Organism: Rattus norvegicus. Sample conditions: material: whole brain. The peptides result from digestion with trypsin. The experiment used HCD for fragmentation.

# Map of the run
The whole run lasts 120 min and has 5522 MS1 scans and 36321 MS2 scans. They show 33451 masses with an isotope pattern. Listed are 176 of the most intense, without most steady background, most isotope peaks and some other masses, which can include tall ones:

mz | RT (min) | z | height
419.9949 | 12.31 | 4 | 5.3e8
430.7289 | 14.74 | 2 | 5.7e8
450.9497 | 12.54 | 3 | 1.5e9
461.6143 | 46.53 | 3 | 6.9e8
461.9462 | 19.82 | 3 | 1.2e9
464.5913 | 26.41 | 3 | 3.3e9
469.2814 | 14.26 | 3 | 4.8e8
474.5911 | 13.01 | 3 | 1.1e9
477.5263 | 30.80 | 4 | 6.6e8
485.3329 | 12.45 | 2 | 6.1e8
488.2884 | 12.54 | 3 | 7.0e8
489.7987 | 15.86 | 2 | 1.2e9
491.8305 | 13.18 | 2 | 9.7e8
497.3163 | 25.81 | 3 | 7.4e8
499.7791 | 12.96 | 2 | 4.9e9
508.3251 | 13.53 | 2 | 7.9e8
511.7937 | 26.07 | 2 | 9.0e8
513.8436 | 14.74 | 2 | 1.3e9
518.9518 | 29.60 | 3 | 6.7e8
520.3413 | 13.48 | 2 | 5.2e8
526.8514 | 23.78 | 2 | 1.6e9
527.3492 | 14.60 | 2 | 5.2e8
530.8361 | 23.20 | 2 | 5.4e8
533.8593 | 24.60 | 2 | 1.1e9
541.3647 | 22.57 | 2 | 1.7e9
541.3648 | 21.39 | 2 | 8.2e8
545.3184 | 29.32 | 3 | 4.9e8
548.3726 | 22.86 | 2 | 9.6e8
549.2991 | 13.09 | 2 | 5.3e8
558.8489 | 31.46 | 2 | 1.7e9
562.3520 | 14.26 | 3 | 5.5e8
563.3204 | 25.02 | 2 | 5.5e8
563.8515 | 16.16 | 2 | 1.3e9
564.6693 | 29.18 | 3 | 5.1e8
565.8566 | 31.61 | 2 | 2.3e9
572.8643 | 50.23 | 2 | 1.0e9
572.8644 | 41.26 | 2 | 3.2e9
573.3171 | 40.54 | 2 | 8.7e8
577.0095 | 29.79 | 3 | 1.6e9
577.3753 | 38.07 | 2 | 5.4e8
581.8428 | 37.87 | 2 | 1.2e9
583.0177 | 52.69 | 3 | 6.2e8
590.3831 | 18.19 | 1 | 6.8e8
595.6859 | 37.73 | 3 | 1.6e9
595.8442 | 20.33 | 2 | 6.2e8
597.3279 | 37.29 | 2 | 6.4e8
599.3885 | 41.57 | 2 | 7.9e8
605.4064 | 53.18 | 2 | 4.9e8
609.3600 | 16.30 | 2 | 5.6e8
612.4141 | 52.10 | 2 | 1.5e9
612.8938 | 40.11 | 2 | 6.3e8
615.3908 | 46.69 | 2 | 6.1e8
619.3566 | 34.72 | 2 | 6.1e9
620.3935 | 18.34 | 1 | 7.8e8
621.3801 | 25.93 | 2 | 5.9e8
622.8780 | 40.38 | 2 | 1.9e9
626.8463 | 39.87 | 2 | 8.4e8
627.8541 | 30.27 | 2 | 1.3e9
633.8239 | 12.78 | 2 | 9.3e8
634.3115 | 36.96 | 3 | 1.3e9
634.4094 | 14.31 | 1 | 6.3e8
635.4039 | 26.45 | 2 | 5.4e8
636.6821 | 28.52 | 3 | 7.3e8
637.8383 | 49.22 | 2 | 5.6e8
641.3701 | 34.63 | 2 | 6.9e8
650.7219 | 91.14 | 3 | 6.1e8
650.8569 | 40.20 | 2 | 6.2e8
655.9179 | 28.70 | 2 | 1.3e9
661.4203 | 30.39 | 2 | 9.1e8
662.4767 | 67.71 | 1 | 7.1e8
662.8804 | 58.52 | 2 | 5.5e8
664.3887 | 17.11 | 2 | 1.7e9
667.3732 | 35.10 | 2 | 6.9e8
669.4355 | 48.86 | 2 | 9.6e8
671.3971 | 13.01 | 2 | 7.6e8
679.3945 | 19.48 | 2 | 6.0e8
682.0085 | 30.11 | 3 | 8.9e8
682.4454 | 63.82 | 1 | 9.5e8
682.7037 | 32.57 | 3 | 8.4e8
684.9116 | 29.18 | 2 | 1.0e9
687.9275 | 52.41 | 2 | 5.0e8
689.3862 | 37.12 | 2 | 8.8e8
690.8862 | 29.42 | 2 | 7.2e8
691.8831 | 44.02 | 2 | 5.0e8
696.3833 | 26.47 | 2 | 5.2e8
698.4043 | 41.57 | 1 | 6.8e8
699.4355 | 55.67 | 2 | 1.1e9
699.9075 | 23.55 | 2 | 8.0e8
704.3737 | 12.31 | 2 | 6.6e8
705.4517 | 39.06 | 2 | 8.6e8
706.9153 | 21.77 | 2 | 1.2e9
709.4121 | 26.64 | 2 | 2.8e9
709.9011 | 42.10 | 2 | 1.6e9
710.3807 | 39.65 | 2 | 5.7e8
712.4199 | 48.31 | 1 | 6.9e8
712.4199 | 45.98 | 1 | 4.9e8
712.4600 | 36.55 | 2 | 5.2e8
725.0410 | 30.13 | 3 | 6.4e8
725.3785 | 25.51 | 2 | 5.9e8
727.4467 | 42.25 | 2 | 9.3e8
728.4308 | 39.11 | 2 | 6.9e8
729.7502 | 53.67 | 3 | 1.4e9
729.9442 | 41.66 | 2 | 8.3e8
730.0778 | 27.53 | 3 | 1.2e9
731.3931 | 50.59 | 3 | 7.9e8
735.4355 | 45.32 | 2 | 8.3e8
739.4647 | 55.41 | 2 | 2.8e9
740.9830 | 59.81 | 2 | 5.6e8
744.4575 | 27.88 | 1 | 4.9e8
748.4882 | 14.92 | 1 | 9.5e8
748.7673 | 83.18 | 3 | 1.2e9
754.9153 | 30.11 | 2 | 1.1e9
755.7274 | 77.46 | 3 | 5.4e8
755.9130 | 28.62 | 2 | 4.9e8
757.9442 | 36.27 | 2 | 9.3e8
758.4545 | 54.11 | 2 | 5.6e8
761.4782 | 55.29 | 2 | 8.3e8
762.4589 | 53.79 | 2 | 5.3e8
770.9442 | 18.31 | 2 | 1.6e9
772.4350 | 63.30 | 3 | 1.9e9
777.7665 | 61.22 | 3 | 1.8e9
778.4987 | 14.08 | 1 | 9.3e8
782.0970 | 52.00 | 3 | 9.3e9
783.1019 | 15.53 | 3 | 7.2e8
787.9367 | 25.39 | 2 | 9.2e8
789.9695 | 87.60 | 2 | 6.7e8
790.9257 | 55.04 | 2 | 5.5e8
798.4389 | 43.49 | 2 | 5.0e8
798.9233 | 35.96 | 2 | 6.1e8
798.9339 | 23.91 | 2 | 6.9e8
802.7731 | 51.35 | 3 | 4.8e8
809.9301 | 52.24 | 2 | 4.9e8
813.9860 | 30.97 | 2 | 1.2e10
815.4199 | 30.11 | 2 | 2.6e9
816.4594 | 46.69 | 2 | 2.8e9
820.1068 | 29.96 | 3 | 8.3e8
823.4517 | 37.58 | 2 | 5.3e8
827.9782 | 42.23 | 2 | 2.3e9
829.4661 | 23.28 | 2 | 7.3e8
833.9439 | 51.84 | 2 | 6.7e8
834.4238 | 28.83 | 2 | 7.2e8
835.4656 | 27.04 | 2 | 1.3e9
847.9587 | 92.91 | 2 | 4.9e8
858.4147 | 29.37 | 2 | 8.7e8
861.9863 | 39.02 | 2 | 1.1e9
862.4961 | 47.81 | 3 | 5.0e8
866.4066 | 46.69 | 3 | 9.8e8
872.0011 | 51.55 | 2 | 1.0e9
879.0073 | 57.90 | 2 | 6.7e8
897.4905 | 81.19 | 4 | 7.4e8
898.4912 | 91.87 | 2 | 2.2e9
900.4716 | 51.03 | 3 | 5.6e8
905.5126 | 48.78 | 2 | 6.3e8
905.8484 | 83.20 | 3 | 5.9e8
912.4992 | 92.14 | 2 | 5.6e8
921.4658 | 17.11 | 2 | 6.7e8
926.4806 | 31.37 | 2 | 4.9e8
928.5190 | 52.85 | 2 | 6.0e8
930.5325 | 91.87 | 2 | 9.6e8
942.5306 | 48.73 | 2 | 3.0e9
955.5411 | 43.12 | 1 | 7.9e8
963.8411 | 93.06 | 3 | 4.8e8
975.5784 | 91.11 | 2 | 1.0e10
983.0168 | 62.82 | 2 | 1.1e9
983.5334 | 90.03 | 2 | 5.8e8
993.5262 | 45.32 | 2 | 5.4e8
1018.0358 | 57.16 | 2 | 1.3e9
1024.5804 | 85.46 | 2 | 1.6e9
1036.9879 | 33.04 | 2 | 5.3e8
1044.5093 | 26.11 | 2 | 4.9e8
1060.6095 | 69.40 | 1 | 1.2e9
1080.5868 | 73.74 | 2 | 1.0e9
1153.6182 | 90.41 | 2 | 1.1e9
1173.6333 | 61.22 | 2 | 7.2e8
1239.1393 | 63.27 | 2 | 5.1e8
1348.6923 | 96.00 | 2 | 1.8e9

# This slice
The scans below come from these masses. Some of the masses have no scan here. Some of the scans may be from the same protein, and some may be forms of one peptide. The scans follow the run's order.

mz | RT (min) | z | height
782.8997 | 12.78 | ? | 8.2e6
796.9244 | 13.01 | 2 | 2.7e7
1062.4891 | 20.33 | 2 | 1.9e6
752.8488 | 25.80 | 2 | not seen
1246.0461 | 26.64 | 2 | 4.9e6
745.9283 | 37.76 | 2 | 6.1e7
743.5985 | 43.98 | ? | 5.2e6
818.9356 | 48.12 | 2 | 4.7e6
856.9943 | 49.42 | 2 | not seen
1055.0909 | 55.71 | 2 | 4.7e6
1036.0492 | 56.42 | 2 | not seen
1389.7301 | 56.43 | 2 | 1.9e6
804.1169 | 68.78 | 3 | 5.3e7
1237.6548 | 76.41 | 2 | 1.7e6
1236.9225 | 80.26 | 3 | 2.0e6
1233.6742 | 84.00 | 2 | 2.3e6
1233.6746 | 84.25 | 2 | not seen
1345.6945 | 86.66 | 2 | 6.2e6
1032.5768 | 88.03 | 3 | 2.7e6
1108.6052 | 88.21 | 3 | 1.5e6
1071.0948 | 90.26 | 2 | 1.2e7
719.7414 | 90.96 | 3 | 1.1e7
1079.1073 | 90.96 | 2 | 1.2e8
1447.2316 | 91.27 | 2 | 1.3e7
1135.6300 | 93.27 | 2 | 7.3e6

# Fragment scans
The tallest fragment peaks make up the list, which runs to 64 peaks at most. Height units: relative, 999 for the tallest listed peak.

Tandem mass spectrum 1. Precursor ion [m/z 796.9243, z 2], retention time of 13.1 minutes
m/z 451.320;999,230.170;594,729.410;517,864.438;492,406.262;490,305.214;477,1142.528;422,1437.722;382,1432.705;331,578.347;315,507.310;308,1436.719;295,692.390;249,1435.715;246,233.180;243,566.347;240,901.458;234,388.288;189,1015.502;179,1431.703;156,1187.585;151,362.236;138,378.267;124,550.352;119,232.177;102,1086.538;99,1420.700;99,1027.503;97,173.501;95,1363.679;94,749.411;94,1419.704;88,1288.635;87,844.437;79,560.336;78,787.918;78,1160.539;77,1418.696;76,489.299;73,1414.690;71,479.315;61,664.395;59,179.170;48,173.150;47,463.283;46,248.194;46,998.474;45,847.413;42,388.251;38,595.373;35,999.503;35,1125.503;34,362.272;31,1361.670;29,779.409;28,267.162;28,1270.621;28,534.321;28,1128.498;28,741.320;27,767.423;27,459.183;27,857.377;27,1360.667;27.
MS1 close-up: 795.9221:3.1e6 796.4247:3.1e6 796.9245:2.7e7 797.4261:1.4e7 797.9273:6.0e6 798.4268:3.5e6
Sequences that fit:
- [+304.2071]-TTANGDYDK[+304.2071] (prob. 99%)
Annotated peaks: cleaved tag 305.214 | a1 378.267 | b1 406.262 | y1 451.320 | a2 479.315 | b2-H2O 489.299 | b2 507.310 | a3 550.352 | b3-H2O 560.336 | y2 566.347 | b3 578.347 | a4 664.395 | b4 692.390 | y3 729.410 | b5 749.411 | parent-H2O^2+ 787.918 | y4 844.437 | b6-NH3 847.413 | b6 864.438 | y5 901.458 | y6-NH3 998.474 | a7 999.503 | y6 1015.502 | b7 1027.503 | y7 1086.538 | b8-NH3 1125.503 | b8 1142.528 | y8 1187.585

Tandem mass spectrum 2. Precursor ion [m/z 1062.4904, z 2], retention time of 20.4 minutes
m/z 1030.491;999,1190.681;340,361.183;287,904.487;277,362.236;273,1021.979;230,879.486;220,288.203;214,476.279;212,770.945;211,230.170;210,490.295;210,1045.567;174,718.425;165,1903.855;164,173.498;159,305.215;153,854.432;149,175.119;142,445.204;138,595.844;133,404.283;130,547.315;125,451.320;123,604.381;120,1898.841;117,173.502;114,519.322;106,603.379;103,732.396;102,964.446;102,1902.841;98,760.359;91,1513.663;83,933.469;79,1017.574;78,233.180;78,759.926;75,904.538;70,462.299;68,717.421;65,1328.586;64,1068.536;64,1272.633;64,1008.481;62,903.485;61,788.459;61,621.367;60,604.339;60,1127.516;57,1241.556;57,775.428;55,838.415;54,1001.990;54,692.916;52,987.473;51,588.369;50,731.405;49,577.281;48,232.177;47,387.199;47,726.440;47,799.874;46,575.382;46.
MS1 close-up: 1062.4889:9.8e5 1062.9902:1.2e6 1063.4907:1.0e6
Sequences that fit:
- [+304.2071]-GNAGQSNYGFANSTM[+15.9949]ER (prob. 90%)
Annotated peaks: y1 175.119 | cleaved tag 305.215 | b1 362.236 | y3-CH4SO 387.199 | b2 476.279 | a3 519.322 | b3 547.315 | b4 604.339 | b5 732.396 | y7-CH4SO 760.359 | b7 933.469 | y9-CH4SO 964.446 | parent-CH4SO^2+ 1030.491 | y10-CH4SO 1127.516 | y11-CH4SO 1241.556 | y12-CH4SO 1328.586 | y14-CH4SO 1513.663

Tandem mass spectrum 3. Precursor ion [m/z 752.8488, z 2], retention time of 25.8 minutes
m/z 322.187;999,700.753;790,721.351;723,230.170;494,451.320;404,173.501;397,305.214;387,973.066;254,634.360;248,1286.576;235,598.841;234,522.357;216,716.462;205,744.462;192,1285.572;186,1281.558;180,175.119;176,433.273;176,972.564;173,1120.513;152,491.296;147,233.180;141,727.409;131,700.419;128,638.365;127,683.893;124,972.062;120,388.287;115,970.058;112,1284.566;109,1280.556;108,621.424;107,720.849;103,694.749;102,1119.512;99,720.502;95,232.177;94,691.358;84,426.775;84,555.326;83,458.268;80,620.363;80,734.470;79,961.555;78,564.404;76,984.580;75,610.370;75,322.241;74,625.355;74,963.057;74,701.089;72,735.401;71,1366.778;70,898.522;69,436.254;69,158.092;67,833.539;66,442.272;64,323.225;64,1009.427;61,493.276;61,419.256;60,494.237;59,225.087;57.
Sequences that fit:
- [+304.2071]-QEEETM[+15.9949]DFR (prob. 90%)
Annotated peaks: y1-NH3 158.092 | y1 175.119 | cleaved tag 305.214 | y2 322.187 | b1 433.273 | b3 691.358 | parent-CH4SO^2+ 720.849 | b7-CH4SO 1119.512

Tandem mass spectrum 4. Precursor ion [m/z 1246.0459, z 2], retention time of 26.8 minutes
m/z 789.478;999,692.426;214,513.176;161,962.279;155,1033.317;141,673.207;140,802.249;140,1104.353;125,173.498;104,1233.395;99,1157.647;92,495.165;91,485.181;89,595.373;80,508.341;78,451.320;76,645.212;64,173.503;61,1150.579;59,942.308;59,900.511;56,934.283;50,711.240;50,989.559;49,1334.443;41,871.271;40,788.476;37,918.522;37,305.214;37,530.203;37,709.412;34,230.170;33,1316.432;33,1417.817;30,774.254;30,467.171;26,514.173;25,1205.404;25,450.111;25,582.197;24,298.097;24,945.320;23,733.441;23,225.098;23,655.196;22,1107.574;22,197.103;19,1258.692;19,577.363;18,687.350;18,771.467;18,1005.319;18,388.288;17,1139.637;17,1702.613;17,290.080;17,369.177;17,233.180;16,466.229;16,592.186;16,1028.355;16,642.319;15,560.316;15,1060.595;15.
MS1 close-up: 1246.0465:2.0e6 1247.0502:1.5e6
Sequences that fit:
- [+42.0106]-MDSHC[+57.0215]EC[+57.0215]AAETPAAEPPSGK[+304.2071] (prob. 99%)
Annotated peaks: internal SH-CO 197.103 | internal SH 225.098 | internal C[+57.0215]E 290.080 | internal HC[+57.0215] 298.097 | cleaved tag 305.214 | internal PAAE 369.177 | internal C[+57.0215]EC[+57.0215] 450.111 | y1 451.320 | internal PAAEP 466.229 | a4 485.181 | b4-H2O 495.165 | y2 508.341 | b4 513.176 | internal SHC[+57.0215]E 514.173 | y3-H2O 577.363 | y3 595.373 | a5 645.212 | b5-H2O 655.196 | b5 673.207 | y4 692.426 | y5-H2O 771.467 | a6 774.254 | y5 789.478 | b6 802.249 | y6-H2O 900.511 | y6 918.522 | a7 934.283 | b7 962.279 | y7 989.559 | a8 1005.319 | b8 1033.317 | y8 1060.595 | b9 1104.353 | y9-H2O 1139.637 | y9 1157.647 | a10 1205.404 | b10 1233.395 | y10 1258.692 | b11-H2O 1316.432 | b11 1334.443 | b15 1702.613

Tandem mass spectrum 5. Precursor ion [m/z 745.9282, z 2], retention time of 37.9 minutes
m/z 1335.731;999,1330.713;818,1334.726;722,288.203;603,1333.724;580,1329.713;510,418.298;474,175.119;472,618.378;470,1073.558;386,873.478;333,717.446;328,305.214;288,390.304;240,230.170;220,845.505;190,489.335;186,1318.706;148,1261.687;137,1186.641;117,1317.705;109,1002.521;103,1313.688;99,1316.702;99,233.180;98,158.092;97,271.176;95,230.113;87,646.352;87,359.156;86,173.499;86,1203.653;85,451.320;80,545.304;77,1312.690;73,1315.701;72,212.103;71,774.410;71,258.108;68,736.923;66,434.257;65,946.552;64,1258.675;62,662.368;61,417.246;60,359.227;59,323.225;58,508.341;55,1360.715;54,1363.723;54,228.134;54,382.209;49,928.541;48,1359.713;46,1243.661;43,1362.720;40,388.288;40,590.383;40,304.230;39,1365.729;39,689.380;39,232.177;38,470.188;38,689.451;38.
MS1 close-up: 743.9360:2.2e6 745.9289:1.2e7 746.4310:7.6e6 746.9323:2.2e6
Sequences that fit:
- [+304.2071]-LAEVQTQELR (prob. 99%)
Annotated peaks: y1-NH3 158.092 | y1 175.119 | internal QT-H2O 212.103 | internal VQ 228.134 | internal QT 230.113 | internal QE 258.108 | y2-NH3 271.176 | y2 288.203 | cleaved tag 305.214 | internal TQE 359.156 | a1 390.304 | y3 417.246 | b1 418.298 | b2 489.335 | y4 545.304 | a3 590.383 | b3 618.378 | y5 646.352 | a4 689.451 | b4 717.446 | parent-H2O^2+ 736.923 | y6 774.410 | b5 845.505 | y7 873.478 | b6-H2O 928.541 | b6 946.552 | y8 1002.521 | y9 1073.558 | b8 1203.653

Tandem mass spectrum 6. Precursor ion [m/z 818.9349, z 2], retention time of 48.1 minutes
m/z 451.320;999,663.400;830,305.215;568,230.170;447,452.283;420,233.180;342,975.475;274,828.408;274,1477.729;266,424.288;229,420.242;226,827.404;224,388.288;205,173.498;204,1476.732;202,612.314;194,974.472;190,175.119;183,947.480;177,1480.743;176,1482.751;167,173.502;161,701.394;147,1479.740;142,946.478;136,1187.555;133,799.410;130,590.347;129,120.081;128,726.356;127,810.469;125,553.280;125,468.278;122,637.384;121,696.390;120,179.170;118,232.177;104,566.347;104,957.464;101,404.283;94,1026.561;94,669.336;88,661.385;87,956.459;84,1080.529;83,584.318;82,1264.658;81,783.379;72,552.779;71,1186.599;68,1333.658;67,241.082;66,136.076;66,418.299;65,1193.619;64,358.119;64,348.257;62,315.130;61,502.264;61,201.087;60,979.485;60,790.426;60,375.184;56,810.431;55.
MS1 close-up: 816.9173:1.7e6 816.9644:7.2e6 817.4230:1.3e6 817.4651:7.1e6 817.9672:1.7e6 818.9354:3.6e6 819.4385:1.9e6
Sequences that fit:
- [+304.2071]-FC[+57.0215]GGTFPDK[+304.2071] (prob. 99%)
Annotated peaks: Imm-F 120.081 | cleaved tag 305.215 | a1 424.288 | y1 451.320 | b1 452.283 | y2 566.347 | a2 584.318 | b2 612.314 | y3 663.400 | b3 669.336 | b4 726.356 | a5 799.410 | y4 810.469 | b5 827.404 | a6 946.478 | b6-H2O 956.459 | b6-H2O iso1 957.464 | b6 974.472

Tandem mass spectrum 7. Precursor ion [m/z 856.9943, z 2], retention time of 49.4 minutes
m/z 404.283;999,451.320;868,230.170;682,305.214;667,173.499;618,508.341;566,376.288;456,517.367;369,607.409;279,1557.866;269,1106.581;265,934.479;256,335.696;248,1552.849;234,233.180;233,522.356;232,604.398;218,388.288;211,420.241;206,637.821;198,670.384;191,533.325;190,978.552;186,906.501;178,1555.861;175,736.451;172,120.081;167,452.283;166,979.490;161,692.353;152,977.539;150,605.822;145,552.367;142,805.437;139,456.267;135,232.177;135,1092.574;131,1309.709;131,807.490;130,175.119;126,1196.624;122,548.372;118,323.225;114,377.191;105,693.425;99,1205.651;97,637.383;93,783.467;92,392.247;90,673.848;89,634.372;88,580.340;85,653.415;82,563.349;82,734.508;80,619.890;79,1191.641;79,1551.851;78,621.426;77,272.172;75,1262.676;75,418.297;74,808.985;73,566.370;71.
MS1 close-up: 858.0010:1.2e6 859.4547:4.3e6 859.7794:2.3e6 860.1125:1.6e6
Sequences that fit:
- [+304.2071]-VISMGNAEVGK[+304.2071] (prob. 99%)
Annotated peaks: cleaved tag 305.214 | a1 376.288 | b1 404.283 | y1 451.320 | y2 508.341 | b2 517.367 | b3 604.398 | y3 607.409 | y4 736.451 | y5 807.490 | b6 906.501 | b7 977.539 | y7 978.552 | y8-NH3 1092.574 | b8 1106.581 | y9 1196.624 | b9 1205.651 | b10 1262.676 | y10 1309.709

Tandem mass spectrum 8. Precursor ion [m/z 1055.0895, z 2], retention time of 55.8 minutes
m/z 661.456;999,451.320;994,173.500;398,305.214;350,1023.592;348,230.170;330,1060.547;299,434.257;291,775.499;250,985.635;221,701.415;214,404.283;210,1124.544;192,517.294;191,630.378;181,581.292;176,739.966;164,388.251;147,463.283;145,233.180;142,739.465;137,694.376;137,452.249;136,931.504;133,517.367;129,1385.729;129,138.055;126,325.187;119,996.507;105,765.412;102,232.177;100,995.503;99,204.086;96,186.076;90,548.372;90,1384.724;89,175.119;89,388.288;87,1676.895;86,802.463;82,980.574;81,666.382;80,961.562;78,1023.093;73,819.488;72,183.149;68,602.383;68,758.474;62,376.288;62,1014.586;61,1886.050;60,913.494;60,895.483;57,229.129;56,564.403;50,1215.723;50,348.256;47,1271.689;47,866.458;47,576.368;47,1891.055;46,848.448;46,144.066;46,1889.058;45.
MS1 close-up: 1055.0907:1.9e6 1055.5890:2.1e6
Sequences that fit:
- [+304.2071]-M[+15.9949]EIATEEPLNPIK[+304.2071] (prob. 99%)
Annotated peaks: cleaved tag 305.214 | internal PLN 325.187 | y1 451.320 | b1 452.249 | b2-CH4SO 517.294 | y2 564.403 | b2 581.292 | b3-CH4SO 630.378 | y3 661.456 | a3 666.382 | b3 694.376 | b4-CH4SO 701.415 | y4-NH3 758.474 | b4 765.412 | y4 775.499 | b5-CH4SO 802.463 | b5-H2O 848.448 | b5 866.458 | b6-CH4SO 931.504 | y6 985.635 | b6 995.503 | b6 iso1 996.507 | parent-CH4SO^2+ 1023.093 | b7-CH4SO 1060.547 | b7 1124.544 | b10-CH4SO 1384.724 | b10-CH4SO iso1 1385.729

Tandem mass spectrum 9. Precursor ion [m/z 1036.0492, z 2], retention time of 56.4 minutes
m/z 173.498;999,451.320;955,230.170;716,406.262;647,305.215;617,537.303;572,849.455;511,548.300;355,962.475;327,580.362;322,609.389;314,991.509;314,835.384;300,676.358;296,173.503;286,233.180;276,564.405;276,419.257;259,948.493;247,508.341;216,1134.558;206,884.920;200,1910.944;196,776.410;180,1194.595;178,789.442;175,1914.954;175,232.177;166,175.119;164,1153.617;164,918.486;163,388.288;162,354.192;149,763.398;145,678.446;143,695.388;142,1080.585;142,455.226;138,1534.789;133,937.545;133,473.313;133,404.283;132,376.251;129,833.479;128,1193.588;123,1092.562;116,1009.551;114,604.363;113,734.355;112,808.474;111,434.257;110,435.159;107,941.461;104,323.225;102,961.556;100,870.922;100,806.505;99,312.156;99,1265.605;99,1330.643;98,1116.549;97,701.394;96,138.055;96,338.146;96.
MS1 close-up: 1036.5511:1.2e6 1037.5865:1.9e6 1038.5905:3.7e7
Sequences that fit:
- [+304.2071]-NEQLESEMQNLK[+304.2071] (prob. 99%)
Annotated peaks: cleaved tag 305.215 | b1 419.257 | y1 451.320 | b2 548.300 | y2 564.405 | b3 676.358 | y3 678.446 | b4 789.442 | y4 806.505 | b5 918.486 | y5 937.545 | b7-H2O 1116.549 | b7 1134.558 | y7 1153.617 | b8 1265.605

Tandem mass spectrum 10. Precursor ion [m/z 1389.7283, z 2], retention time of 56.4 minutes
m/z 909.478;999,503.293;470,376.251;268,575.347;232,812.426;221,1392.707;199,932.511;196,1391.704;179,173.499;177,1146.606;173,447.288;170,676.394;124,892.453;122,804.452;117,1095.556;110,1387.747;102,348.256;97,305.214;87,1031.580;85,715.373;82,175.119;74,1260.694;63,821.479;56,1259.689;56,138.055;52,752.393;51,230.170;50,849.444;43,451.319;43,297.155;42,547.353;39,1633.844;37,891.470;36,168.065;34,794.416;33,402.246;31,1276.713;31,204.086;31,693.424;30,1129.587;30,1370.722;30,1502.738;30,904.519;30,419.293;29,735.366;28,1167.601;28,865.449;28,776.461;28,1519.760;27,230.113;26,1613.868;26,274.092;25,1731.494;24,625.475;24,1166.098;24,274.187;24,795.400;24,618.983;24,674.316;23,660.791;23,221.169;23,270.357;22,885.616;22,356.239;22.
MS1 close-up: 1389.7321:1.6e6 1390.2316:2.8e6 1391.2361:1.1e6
Sequences that fit:
- [+304.2071]-AAQTQQVDLQPQAWPPPDTQVR (prob. 99%)
Annotated peaks: y1 175.119 | internal QT 230.113 | y2 274.187 | internal PQA 297.155 | cleaved tag 305.214 | a1 348.256 | b1 376.251 | y3 402.246 | a2 419.293 | b2 447.288 | y4 503.293 | a3 547.353 | b3 575.347 | b4 676.394 | y6 715.373 | a5 776.461 | y7-H2O 794.416 | y7-NH3 795.400 | b5 804.452 | y7 812.426 | y8-H2O 891.470 | y8-NH3 892.453 | a6 904.519 | y8 909.478 | b6 932.511 | b7 1031.580 | y9 1095.556 | b8-NH3 1129.587 | b8 1146.606 | b9 1259.689 | b9 iso1 1260.694 | b10-NH3 1370.722 | b10 1387.747 | y12 1391.704 | y12 iso1 1392.707 | y13-NH3 1502.738 | y13 1519.760

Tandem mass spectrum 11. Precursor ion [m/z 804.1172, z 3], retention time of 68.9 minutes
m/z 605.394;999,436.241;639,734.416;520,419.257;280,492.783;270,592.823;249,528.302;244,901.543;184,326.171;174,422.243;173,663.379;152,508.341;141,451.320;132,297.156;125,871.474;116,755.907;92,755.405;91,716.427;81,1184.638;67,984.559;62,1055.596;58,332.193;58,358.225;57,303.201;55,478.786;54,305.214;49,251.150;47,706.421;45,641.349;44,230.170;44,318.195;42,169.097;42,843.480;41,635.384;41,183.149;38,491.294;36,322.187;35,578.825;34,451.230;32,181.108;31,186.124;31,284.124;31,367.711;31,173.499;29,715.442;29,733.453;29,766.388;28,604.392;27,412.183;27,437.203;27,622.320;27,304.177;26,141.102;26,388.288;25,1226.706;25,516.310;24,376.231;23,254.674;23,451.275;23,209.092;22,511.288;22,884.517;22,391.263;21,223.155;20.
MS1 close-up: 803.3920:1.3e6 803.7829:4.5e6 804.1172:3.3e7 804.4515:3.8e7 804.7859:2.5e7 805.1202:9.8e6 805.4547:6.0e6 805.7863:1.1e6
Sequences that fit:
- [+304.2071]-NPFAHLAEPLDPAQPGK[+304.2071] (prob. 99%)
Annotated peaks: internal PA-CO 141.102 | internal PA 169.097 | internal HL-CO 223.155 | internal HL 251.150 | y2^2+ 254.674 | internal DPA 284.124 | internal PAQ 297.156 | y3^2+ 303.201 | cleaved tag 305.214 | internal AHL 322.187 | internal PLD 326.171 | a1 391.263 | internal DPAQ 412.183 | b1 419.257 | b5^2+ 436.241 | internal HLAE 451.230 | y6^2+ 451.275 | y1 451.320 | b6^2+ 492.783 | y2 508.341 | b2 516.310 | b7^2+ 528.302 | b8^2+ 592.823 | y3 605.394 | internal PLDPAQ 622.320 | a3 635.384 | b9^2+ 641.349 | b3 663.379 | a4 706.421 | y4-H2O 715.442 | y4-NH3 716.427 | y4 733.453 | b4 734.416 | b11^2+ 755.405 | b11^2+ iso1 755.907 | a5 843.480 | b5 871.474 | y6-NH3 884.517 | y6 901.543 | b6 984.559 | b7 1055.596 | b8 1184.638 | y9 1226.706

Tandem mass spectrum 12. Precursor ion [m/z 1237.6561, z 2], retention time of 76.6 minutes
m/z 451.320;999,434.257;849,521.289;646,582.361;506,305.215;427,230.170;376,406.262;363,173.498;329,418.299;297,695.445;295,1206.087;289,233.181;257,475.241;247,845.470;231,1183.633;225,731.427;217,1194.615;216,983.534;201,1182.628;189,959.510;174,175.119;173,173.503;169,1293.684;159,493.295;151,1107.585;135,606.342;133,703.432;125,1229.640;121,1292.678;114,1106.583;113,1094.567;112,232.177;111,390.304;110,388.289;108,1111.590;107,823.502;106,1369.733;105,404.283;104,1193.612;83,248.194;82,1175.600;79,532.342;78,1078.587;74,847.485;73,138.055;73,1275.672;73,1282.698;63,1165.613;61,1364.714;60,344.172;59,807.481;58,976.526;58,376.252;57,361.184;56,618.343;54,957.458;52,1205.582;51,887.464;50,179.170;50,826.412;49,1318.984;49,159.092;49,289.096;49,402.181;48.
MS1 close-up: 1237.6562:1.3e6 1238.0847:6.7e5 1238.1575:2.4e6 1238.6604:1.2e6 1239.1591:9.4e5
Sequences that fit:
- [+304.2071]-ESPLNNFSVAQC[+57.0215]QLMK[+304.2071] (prob. 99%)
Annotated peaks: internal QC[+57.0215] 289.096 | cleaved tag 305.215 | internal C[+57.0215]QL 402.181 | a1 406.262 | b1 434.257 | y1 451.320 | a2 493.295 | b2 521.289 | y2 582.361 | b3 618.343 | y3 695.445 | a4 703.432 | b4 731.427 | y4 823.502 | b5 845.470 | b6 959.510 | y5 983.534 | a7 1078.587 | y6-NH3 1094.567 | b7 1106.583 | b7 iso1 1107.585 | y6 1111.590 | y7-NH3 1165.613 | b8-H2O 1175.600 | y7 1182.628 | y7 iso1 1183.633 | b8 1193.612 | b9 1292.678 | b9 iso1 1293.684

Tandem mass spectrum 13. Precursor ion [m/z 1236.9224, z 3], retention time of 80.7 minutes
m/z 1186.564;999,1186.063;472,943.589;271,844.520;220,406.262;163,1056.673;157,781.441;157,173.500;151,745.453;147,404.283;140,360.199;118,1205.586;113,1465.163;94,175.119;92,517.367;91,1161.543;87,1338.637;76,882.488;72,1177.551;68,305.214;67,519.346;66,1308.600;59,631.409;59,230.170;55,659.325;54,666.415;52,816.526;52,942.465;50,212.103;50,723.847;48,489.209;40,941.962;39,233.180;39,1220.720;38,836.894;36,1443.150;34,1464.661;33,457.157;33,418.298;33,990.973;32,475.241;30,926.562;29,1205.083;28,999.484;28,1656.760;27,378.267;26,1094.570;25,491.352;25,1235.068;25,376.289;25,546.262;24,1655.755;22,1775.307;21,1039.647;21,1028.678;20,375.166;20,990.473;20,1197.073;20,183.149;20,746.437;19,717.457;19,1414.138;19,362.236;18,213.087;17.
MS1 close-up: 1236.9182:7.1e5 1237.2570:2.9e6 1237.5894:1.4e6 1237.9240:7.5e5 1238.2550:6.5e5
Sequences that fit:
- [+304.2071]-TIFDTPDEDPNYNPLPEERPGGFAWGEGQR (prob. 99%)
Annotated peaks: y1 175.119 | internal PGG 212.103 | cleaved tag 305.214 | y3 360.199 | internal PNY 375.166 | a1 378.267 | b1 406.262 | internal PDED 457.157 | internal PNYN 489.209 | a2 491.352 | b2 519.346 | y5 546.262 | y12^2+ 659.325 | b3 666.415 | y13^2+ 723.847 | b4 781.441 | y15^2+ 836.894 | b5 882.488 | y17^2+ 941.962 | y17^2+ iso1 942.465 | y18-NH3^2+ 990.473 | y18-NH3^2+ iso1 990.973 | b7 1094.570 | y11 1161.543 | y21-NH3^2+ 1177.551 | y21^2+ 1186.063 | y21^2+ iso1 1186.564 | y22-NH3^2+ 1235.068 | b9 1338.637 | y25^2+ 1414.138 | y26^2+ 1464.661 | y26^2+ iso1 1465.163 | y15-NH3 1655.755 | y15-NH3 iso1 1656.760

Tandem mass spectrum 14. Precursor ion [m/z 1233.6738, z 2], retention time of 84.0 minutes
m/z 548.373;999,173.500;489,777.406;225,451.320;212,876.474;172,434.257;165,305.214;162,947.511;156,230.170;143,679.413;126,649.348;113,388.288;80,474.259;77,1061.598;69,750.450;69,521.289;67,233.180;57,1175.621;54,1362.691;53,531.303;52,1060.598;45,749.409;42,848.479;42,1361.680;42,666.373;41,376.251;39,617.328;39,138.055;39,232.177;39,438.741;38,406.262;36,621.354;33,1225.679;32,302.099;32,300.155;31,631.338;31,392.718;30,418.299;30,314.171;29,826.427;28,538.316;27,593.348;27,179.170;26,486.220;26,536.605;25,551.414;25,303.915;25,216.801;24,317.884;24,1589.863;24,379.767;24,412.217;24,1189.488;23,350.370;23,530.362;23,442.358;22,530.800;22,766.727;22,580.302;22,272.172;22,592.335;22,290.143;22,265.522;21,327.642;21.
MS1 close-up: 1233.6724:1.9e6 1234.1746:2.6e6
Sequences that fit:
- [+304.2071]-ESQQVALDGELLEAMPK[+304.2071] (prob. 99%)
Annotated peaks: internal ALD 300.155 | internal DGE 302.099 | cleaved tag 305.214 | internal LEA 314.171 | a1 406.262 | b1 434.257 | y1 451.320 | b2 521.289 | y2-H2O 530.362 | y2 548.373 | a3 621.354 | b3-H2O 631.338 | b3 649.348 | y3 679.413 | a4 749.409 | y4 750.450 | b4 777.406 | a5 848.479 | b5 876.474 | b6 947.511 | b7 1060.598 | b8 1175.621 | b10 1361.680 | b10 iso1 1362.691

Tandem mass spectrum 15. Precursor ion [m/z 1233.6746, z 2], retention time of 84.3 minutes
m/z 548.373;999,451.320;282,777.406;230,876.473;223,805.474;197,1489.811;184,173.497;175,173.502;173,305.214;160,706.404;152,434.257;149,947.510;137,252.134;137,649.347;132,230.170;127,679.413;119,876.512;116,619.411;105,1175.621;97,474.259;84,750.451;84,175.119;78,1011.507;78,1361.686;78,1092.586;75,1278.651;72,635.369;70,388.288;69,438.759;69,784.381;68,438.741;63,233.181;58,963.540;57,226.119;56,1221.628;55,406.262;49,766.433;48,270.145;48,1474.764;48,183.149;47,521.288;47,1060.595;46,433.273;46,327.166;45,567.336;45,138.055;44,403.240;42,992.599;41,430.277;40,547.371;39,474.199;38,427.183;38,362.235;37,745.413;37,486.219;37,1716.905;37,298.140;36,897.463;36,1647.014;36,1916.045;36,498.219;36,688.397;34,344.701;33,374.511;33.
Same precursor as scan 14 and at about the same time. Shared peaks include scan 14's b6, b7, b8, b10, y1, y2, y3 and y4.
Sequences that fit:
- [+304.2071]-ESQQVALDGELLEAMPK[+304.2071] (prob. 99%)
Annotated peaks: cleaved tag 305.214 | a1 406.262 | b1 434.257 | y1 451.320 | b2 521.288 | y2 548.373 | b3 649.347 | y3 679.413 | y4 750.451 | b4 777.406 | b5 876.473 | b6 947.510 | b7 1060.595 | b8 1175.621 | b10 1361.686 | b11 1474.764 | b13 1716.905

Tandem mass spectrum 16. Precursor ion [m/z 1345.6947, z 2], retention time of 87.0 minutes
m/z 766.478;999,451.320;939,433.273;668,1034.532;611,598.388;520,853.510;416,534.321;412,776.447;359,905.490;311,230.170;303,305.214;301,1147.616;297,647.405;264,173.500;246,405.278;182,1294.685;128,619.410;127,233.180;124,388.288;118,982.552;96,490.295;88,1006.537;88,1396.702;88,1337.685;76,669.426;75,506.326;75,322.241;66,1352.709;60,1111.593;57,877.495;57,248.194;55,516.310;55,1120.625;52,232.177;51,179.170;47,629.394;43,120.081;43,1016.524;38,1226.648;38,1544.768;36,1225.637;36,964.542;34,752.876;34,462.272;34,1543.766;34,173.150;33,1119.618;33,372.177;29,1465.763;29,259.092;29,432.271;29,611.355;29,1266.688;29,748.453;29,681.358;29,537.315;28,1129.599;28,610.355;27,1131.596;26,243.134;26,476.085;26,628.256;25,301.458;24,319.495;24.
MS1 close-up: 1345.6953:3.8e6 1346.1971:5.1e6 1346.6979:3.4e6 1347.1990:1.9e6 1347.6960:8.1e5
Sequences that fit:
- [+304.2071]-QTLEEELFGNNEESPAFK[+304.2071] (prob. 99%)
Annotated peaks: Imm-F 120.081 | internal LE 243.134 | internal EE 259.092 | cleaved tag 305.214 | internal LEE 372.177 | a1 405.278 | b1 433.273 | y1 451.320 | a2 506.326 | b2-H2O 516.310 | b2 534.321 | y2 598.388 | a3 619.410 | b3-H2O 629.394 | b3 647.405 | y3 669.426 | a4 748.453 | y4 766.478 | b4 776.447 | y5 853.510 | a5 877.495 | b5 905.490 | y6-H2O 964.542 | y6 982.552 | a6 1006.537 | b6-H2O 1016.524 | b6 1034.532 | y7 1111.593 | a7 1119.618 | b7-H2O 1129.599 | b7 1147.616 | y8 1225.637 | y8 iso1 1226.648 | a8 1266.688 | b8 1294.685 | y10 1396.702 | y11 1543.766 | y11 iso1 1544.768

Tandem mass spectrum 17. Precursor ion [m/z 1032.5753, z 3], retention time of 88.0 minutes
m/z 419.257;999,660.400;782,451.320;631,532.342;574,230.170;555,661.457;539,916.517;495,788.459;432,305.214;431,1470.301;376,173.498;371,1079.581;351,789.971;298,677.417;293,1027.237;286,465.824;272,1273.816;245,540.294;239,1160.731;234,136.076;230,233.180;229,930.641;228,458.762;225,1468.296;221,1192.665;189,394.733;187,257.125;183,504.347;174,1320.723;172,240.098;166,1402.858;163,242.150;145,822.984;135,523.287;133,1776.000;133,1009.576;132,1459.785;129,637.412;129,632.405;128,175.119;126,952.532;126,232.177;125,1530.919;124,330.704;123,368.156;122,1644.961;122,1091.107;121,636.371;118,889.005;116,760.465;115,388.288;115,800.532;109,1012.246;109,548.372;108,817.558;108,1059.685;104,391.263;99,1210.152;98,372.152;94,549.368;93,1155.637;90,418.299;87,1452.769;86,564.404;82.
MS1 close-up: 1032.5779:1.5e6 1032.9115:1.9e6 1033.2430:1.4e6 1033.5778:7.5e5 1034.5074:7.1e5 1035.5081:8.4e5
Sequences that fit:
- [+304.2071]-NLQQQYLQMNQEITELRPLK[+304.2071] (prob. 99%)
Annotated peaks: Imm-Y 136.076 | internal LQ 242.150 | internal QQ 257.125 | cleaved tag 305.214 | internal NQE 372.152 | a1 391.263 | b1 419.257 | y1 451.320 | y5^2+ 465.824 | a2 504.347 | b2 532.342 | y2 564.404 | a3 632.405 | y8^2+ 637.412 | b3 660.400 | y3 661.457 | a4 760.465 | b4 788.459 | y4-NH3 800.532 | y4 817.558 | y11^2+ 822.984 | b5 916.517 | y5 930.641 | y13^2+ 952.532 | y6 1059.685 | b6 1079.581 | y7 1160.731 | b7 1192.665 | y17-NH3^2+ 1210.152 | y8 1273.816 | b8 1320.723 | y9 1402.858 | y10 1530.919 | y11 1644.961 | y12 1776.000

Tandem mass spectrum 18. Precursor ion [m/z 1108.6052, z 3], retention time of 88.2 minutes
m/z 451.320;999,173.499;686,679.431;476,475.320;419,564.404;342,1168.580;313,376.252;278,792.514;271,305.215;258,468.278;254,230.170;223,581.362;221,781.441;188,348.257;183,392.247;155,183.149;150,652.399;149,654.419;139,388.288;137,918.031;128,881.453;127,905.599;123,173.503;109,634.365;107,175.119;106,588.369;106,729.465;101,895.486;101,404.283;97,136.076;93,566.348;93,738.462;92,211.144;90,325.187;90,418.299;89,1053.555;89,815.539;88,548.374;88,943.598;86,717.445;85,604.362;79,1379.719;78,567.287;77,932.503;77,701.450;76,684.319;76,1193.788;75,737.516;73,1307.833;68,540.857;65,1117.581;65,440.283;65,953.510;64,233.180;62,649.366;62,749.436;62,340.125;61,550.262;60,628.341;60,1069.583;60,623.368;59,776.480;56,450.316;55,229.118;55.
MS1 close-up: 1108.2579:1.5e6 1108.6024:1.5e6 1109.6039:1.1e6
Sequences that fit:
- [+304.2071]-K[+304.2071]FPVLNPATEEVIC[+57.0215]HVEEGDK[+304.2071] (prob. 50%)
- [+304.2071]-K[+304.2071]FPVINPATEEVIC[+57.0215]HVEEGDK[+304.2071] (prob. 50%)
Annotated peaks under the best match: cleaved tag 305.215 | internal LNP 325.187 | y1 451.320 | b4^2+ 540.857 | y2 566.348 | y3 623.368 | b6^2+ 654.419 | b8-H2O^2+ 729.465 | b1 737.516 | b8^2+ 738.462 | y5 881.453 | b11^2+ 918.031 | y7 1117.581 | b5 1193.788 | b6 1307.833

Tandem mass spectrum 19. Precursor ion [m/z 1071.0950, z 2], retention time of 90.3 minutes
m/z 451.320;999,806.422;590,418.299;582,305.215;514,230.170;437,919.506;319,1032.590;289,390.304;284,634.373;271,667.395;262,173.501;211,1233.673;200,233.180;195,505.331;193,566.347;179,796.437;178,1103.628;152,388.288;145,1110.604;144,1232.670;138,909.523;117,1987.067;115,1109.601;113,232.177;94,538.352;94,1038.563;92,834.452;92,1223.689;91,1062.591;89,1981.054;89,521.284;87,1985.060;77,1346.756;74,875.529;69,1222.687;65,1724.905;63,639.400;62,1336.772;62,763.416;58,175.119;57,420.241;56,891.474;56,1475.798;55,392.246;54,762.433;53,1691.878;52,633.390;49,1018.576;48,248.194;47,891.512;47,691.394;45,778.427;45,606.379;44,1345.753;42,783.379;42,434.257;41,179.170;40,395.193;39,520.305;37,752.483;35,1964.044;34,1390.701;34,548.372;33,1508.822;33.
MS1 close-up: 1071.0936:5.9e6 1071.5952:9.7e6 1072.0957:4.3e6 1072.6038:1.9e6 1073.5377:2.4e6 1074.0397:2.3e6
Sequences that fit:
- [+304.2071]-LSEGDLLAEIETDK[+304.2071] (prob. 99%)
Annotated peaks: cleaved tag 305.215 | a1 390.304 | b1 418.299 | y1 451.320 | b2 505.331 | y2 566.347 | a3 606.379 | b3 634.373 | y3 667.395 | b4 691.394 | y4-H2O 778.427 | y4 796.437 | b5 806.422 | y5-H2O 891.512 | y5 909.523 | b6 919.506 | b7 1032.590 | y6 1038.563 | parent-NH3^2+ 1062.591 | b8 1103.628 | y7 1109.601 | y7 iso1 1110.604 | y8 1222.687 | y8 iso1 1223.689 | b9 1232.670 | b9 iso1 1233.673 | b10 1345.753
Likely also present: [+304.2071]-SAGLEEIEQELTSK[+304.2071] (2+, m/z 1071.59): b3 520.305 | y2 538.352 | b4 633.390 | y3 639.400 | y4 752.483 | b5 762.433 | b6 891.474 | b10 1390.701 | b13 1691.878

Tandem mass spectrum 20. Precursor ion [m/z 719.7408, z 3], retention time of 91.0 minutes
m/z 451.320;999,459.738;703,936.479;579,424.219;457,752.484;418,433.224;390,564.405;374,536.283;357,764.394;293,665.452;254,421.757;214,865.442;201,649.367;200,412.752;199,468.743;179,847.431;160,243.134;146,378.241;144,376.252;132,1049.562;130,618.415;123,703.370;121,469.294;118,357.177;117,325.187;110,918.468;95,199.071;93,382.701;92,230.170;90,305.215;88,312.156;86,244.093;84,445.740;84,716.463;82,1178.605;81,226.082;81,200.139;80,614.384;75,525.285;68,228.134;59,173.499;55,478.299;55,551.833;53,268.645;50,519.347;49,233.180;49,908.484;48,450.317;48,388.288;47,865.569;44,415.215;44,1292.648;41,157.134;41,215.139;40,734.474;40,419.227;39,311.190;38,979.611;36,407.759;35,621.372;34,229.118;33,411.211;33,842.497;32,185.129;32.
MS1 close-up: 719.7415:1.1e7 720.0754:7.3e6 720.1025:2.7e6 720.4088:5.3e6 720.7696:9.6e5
Sequences that fit:
- [+304.2071]-AC[+57.0215]IDTALENLSTLK[+304.2071] (prob. 99%)
Annotated peaks: internal AL-CO 157.134 | internal AL 185.129 | internal NL-CO 200.139 | internal TL 215.139 | internal EN-H2O 226.082 | internal NL 228.134 | internal ID 229.118 | internal LE 243.134 | internal EN 244.093 | cleaved tag 305.215 | internal LEN 357.177 | b1 376.252 | y1 451.320 | b2 536.283 | y2 564.405 | a3 621.372 | b3 649.367 | y3 665.452 | y4-H2O 734.474 | y4 752.484 | b4 764.394 | b5-H2O 847.431 | b5 865.442 | y5 865.569 | a6 908.484 | b6-H2O 918.468 | b6 936.479 | y6 979.611 | b7 1049.562 | b8 1178.605 | b9 1292.648

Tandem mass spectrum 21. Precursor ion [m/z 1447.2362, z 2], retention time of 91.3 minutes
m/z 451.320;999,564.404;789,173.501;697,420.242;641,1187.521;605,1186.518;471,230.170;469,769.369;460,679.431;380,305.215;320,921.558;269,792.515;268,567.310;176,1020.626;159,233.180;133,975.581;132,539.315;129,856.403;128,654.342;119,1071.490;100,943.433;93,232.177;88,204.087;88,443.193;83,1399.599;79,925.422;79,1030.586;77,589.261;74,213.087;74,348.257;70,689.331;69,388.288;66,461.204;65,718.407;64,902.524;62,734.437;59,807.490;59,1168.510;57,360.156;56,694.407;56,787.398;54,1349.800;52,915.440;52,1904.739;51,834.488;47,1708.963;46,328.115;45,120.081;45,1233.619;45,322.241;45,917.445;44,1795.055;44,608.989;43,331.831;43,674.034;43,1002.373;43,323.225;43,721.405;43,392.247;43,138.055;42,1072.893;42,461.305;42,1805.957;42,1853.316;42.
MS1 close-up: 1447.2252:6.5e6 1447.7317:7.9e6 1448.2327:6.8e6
Sequences that fit:
- [+304.2071]-DFSDSSQDPDFTQVVELDLK[+304.2071] (prob. 99%)
Annotated peaks: Imm-F 120.081 | internal DP 213.087 | cleaved tag 305.215 | internal DPD 328.115 | internal PDF 360.156 | a1 392.247 | b1 420.242 | y1 451.320 | internal PDFT 461.204 | a2 539.315 | y2 564.404 | b2 567.310 | internal PDFTQ 589.261 | b3 654.342 | y3 679.431 | b4 769.369 | y4 792.515 | b5 856.403 | a6 915.440 | y5 921.558 | b6-H2O 925.422 | b6 943.433 | y6 1020.626 | b7 1071.490 | b8-H2O 1168.510 | b8 1186.518 | b8 iso1 1187.521 | y13-NH3 1805.957

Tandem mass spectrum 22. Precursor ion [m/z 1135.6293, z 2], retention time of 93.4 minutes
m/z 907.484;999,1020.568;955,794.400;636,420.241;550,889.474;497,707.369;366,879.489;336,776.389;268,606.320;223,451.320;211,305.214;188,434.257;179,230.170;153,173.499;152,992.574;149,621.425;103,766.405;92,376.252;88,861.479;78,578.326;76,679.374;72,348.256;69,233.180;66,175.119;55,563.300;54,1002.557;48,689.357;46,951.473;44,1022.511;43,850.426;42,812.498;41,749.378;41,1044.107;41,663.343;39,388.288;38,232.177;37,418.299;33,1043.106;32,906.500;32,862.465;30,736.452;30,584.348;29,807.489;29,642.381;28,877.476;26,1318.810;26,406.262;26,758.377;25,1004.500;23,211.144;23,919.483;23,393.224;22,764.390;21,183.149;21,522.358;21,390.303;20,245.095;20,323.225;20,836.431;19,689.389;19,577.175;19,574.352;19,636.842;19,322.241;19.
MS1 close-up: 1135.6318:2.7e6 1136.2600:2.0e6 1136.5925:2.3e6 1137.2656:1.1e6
Sequences that fit:
- [+304.2071]-EEWTTAIQTVADGLK[+304.2071] (prob. 90%)
Annotated peaks: cleaved tag 305.214 | a1 406.262 | b1 434.257 | y1 451.320 | b2 563.300 | y3 621.425 | y4 736.452 | b3 749.378 | y5 807.489 | b4 850.426 | b5 951.473 | b6-H2O 1004.500 | b6 1022.511

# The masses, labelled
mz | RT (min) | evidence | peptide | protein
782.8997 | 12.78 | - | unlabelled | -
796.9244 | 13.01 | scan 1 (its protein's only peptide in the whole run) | [+304.2071]-TTANGDYDK[+304.2071] | Cldn5 (rests on one peptide)
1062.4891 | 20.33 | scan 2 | [+304.2071]-GNAGQSNYGFANSTM[+15.9949]ER | Fasn
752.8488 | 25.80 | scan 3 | [+304.2071]-QEEETM[+15.9949]DFR | Akt1
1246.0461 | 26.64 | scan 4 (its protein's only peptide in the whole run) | [+42.0106]-MDSHC[+57.0215]EC[+57.0215]AAETPAAEPPSGK[+304.2071] | Amer2 (rests on one peptide)
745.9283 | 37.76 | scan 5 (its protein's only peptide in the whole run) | [+304.2071]-LAEVQTQELR | Diablol1 (rests on one peptide)
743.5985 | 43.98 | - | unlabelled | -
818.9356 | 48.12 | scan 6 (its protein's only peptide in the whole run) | [+304.2071]-FC[+57.0215]GGTFPDK[+304.2071] | Rab33a (rests on one peptide)
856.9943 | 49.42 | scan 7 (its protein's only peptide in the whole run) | [+304.2071]-VISMGNAEVGK[+304.2071] | Dnajc27 (rests on one peptide)
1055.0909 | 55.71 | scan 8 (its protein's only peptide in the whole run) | [+304.2071]-M[+15.9949]EIATEEPLNPIK[+304.2071] | Ppa2 (rests on one peptide)
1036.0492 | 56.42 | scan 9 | [+304.2071]-NEQLESEMQNLK[+304.2071] | Golgb1
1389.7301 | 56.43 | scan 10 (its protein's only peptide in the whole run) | [+304.2071]-AAQTQQVDLQPQAWPPPDTQVR | Kank2 (rests on one peptide)
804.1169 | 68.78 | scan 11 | [+304.2071]-NPFAHLAEPLDPAQPGK[+304.2071] | Aco1
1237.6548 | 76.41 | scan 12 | [+304.2071]-ESPLNNFSVAQC[+57.0215]QLMK[+304.2071] | Akt1
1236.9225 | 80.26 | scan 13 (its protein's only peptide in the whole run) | [+304.2071]-TIFDTPDEDPNYNPLPEERPGGFAWGEGQR | Derlin (A6HGB8) (rests on one peptide)
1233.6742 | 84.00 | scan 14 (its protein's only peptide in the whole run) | [+304.2071]-ESQQVALDGELLEAMPK[+304.2071] | Epg5 (rests on one peptide)
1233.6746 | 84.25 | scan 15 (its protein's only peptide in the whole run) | [+304.2071]-ESQQVALDGELLEAMPK[+304.2071] | Epg5 (rests on one peptide)
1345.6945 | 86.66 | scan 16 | [+304.2071]-QTLEEELFGNNEESPAFK[+304.2071] | Rap1gap2
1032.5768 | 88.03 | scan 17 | [+304.2071]-NLQQQYLQMNQEITELRPLK[+304.2071] | Golgb1
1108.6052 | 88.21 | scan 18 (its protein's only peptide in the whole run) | [+304.2071]-K[+304.2071]FPVLNPATEEVIC[+57.0215]HVEEGDK[+304.2071] (I or L uncertain) | Aldh1a1 (or a close relative) (rests on one peptide)
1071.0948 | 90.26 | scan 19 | [+304.2071]-LSEGDLLAEIETDK[+304.2071] | Dlat
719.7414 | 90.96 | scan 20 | [+304.2071]-AC[+57.0215]IDTALENLSTLK[+304.2071] | Fasn
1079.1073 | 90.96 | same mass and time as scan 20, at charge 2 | [+304.2071]-AC[+57.0215]IDTALENLSTLK[+304.2071] | Fasn
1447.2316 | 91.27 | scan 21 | [+304.2071]-DFSDSSQDPDFTQVVELDLK[+304.2071] | Aco1
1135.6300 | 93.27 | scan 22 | [+304.2071]-EEWTTAIQTVADGLK[+304.2071] | Akt1

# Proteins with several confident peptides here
- Scans 2 and 20: 2 peptides of Fatty acid synthase (Fasn, P12785). These scans cover residues 1221-1234 and 2021-2037 of its 2505 residues.
- Scans 3, 12 and 22: 3 peptides of RAC-alpha serine/threonine-protein kinase (Akt1, P47196). These scans cover residues 49-64, 97-111 and 113-121 of its 480 residues.
- Scans 9 and 17: 2 peptides of Golgin B1 (Golgb1, G3V6A8). These scans cover residues 1928-1939 and 2868-2887 of its 3228 residues.
- Scans 11 and 21: 2 peptides of Cytoplasmic aconitate hydratase (Aco1, Q63270). These scans cover residues 3-19 and 345-364 of its 889 residues.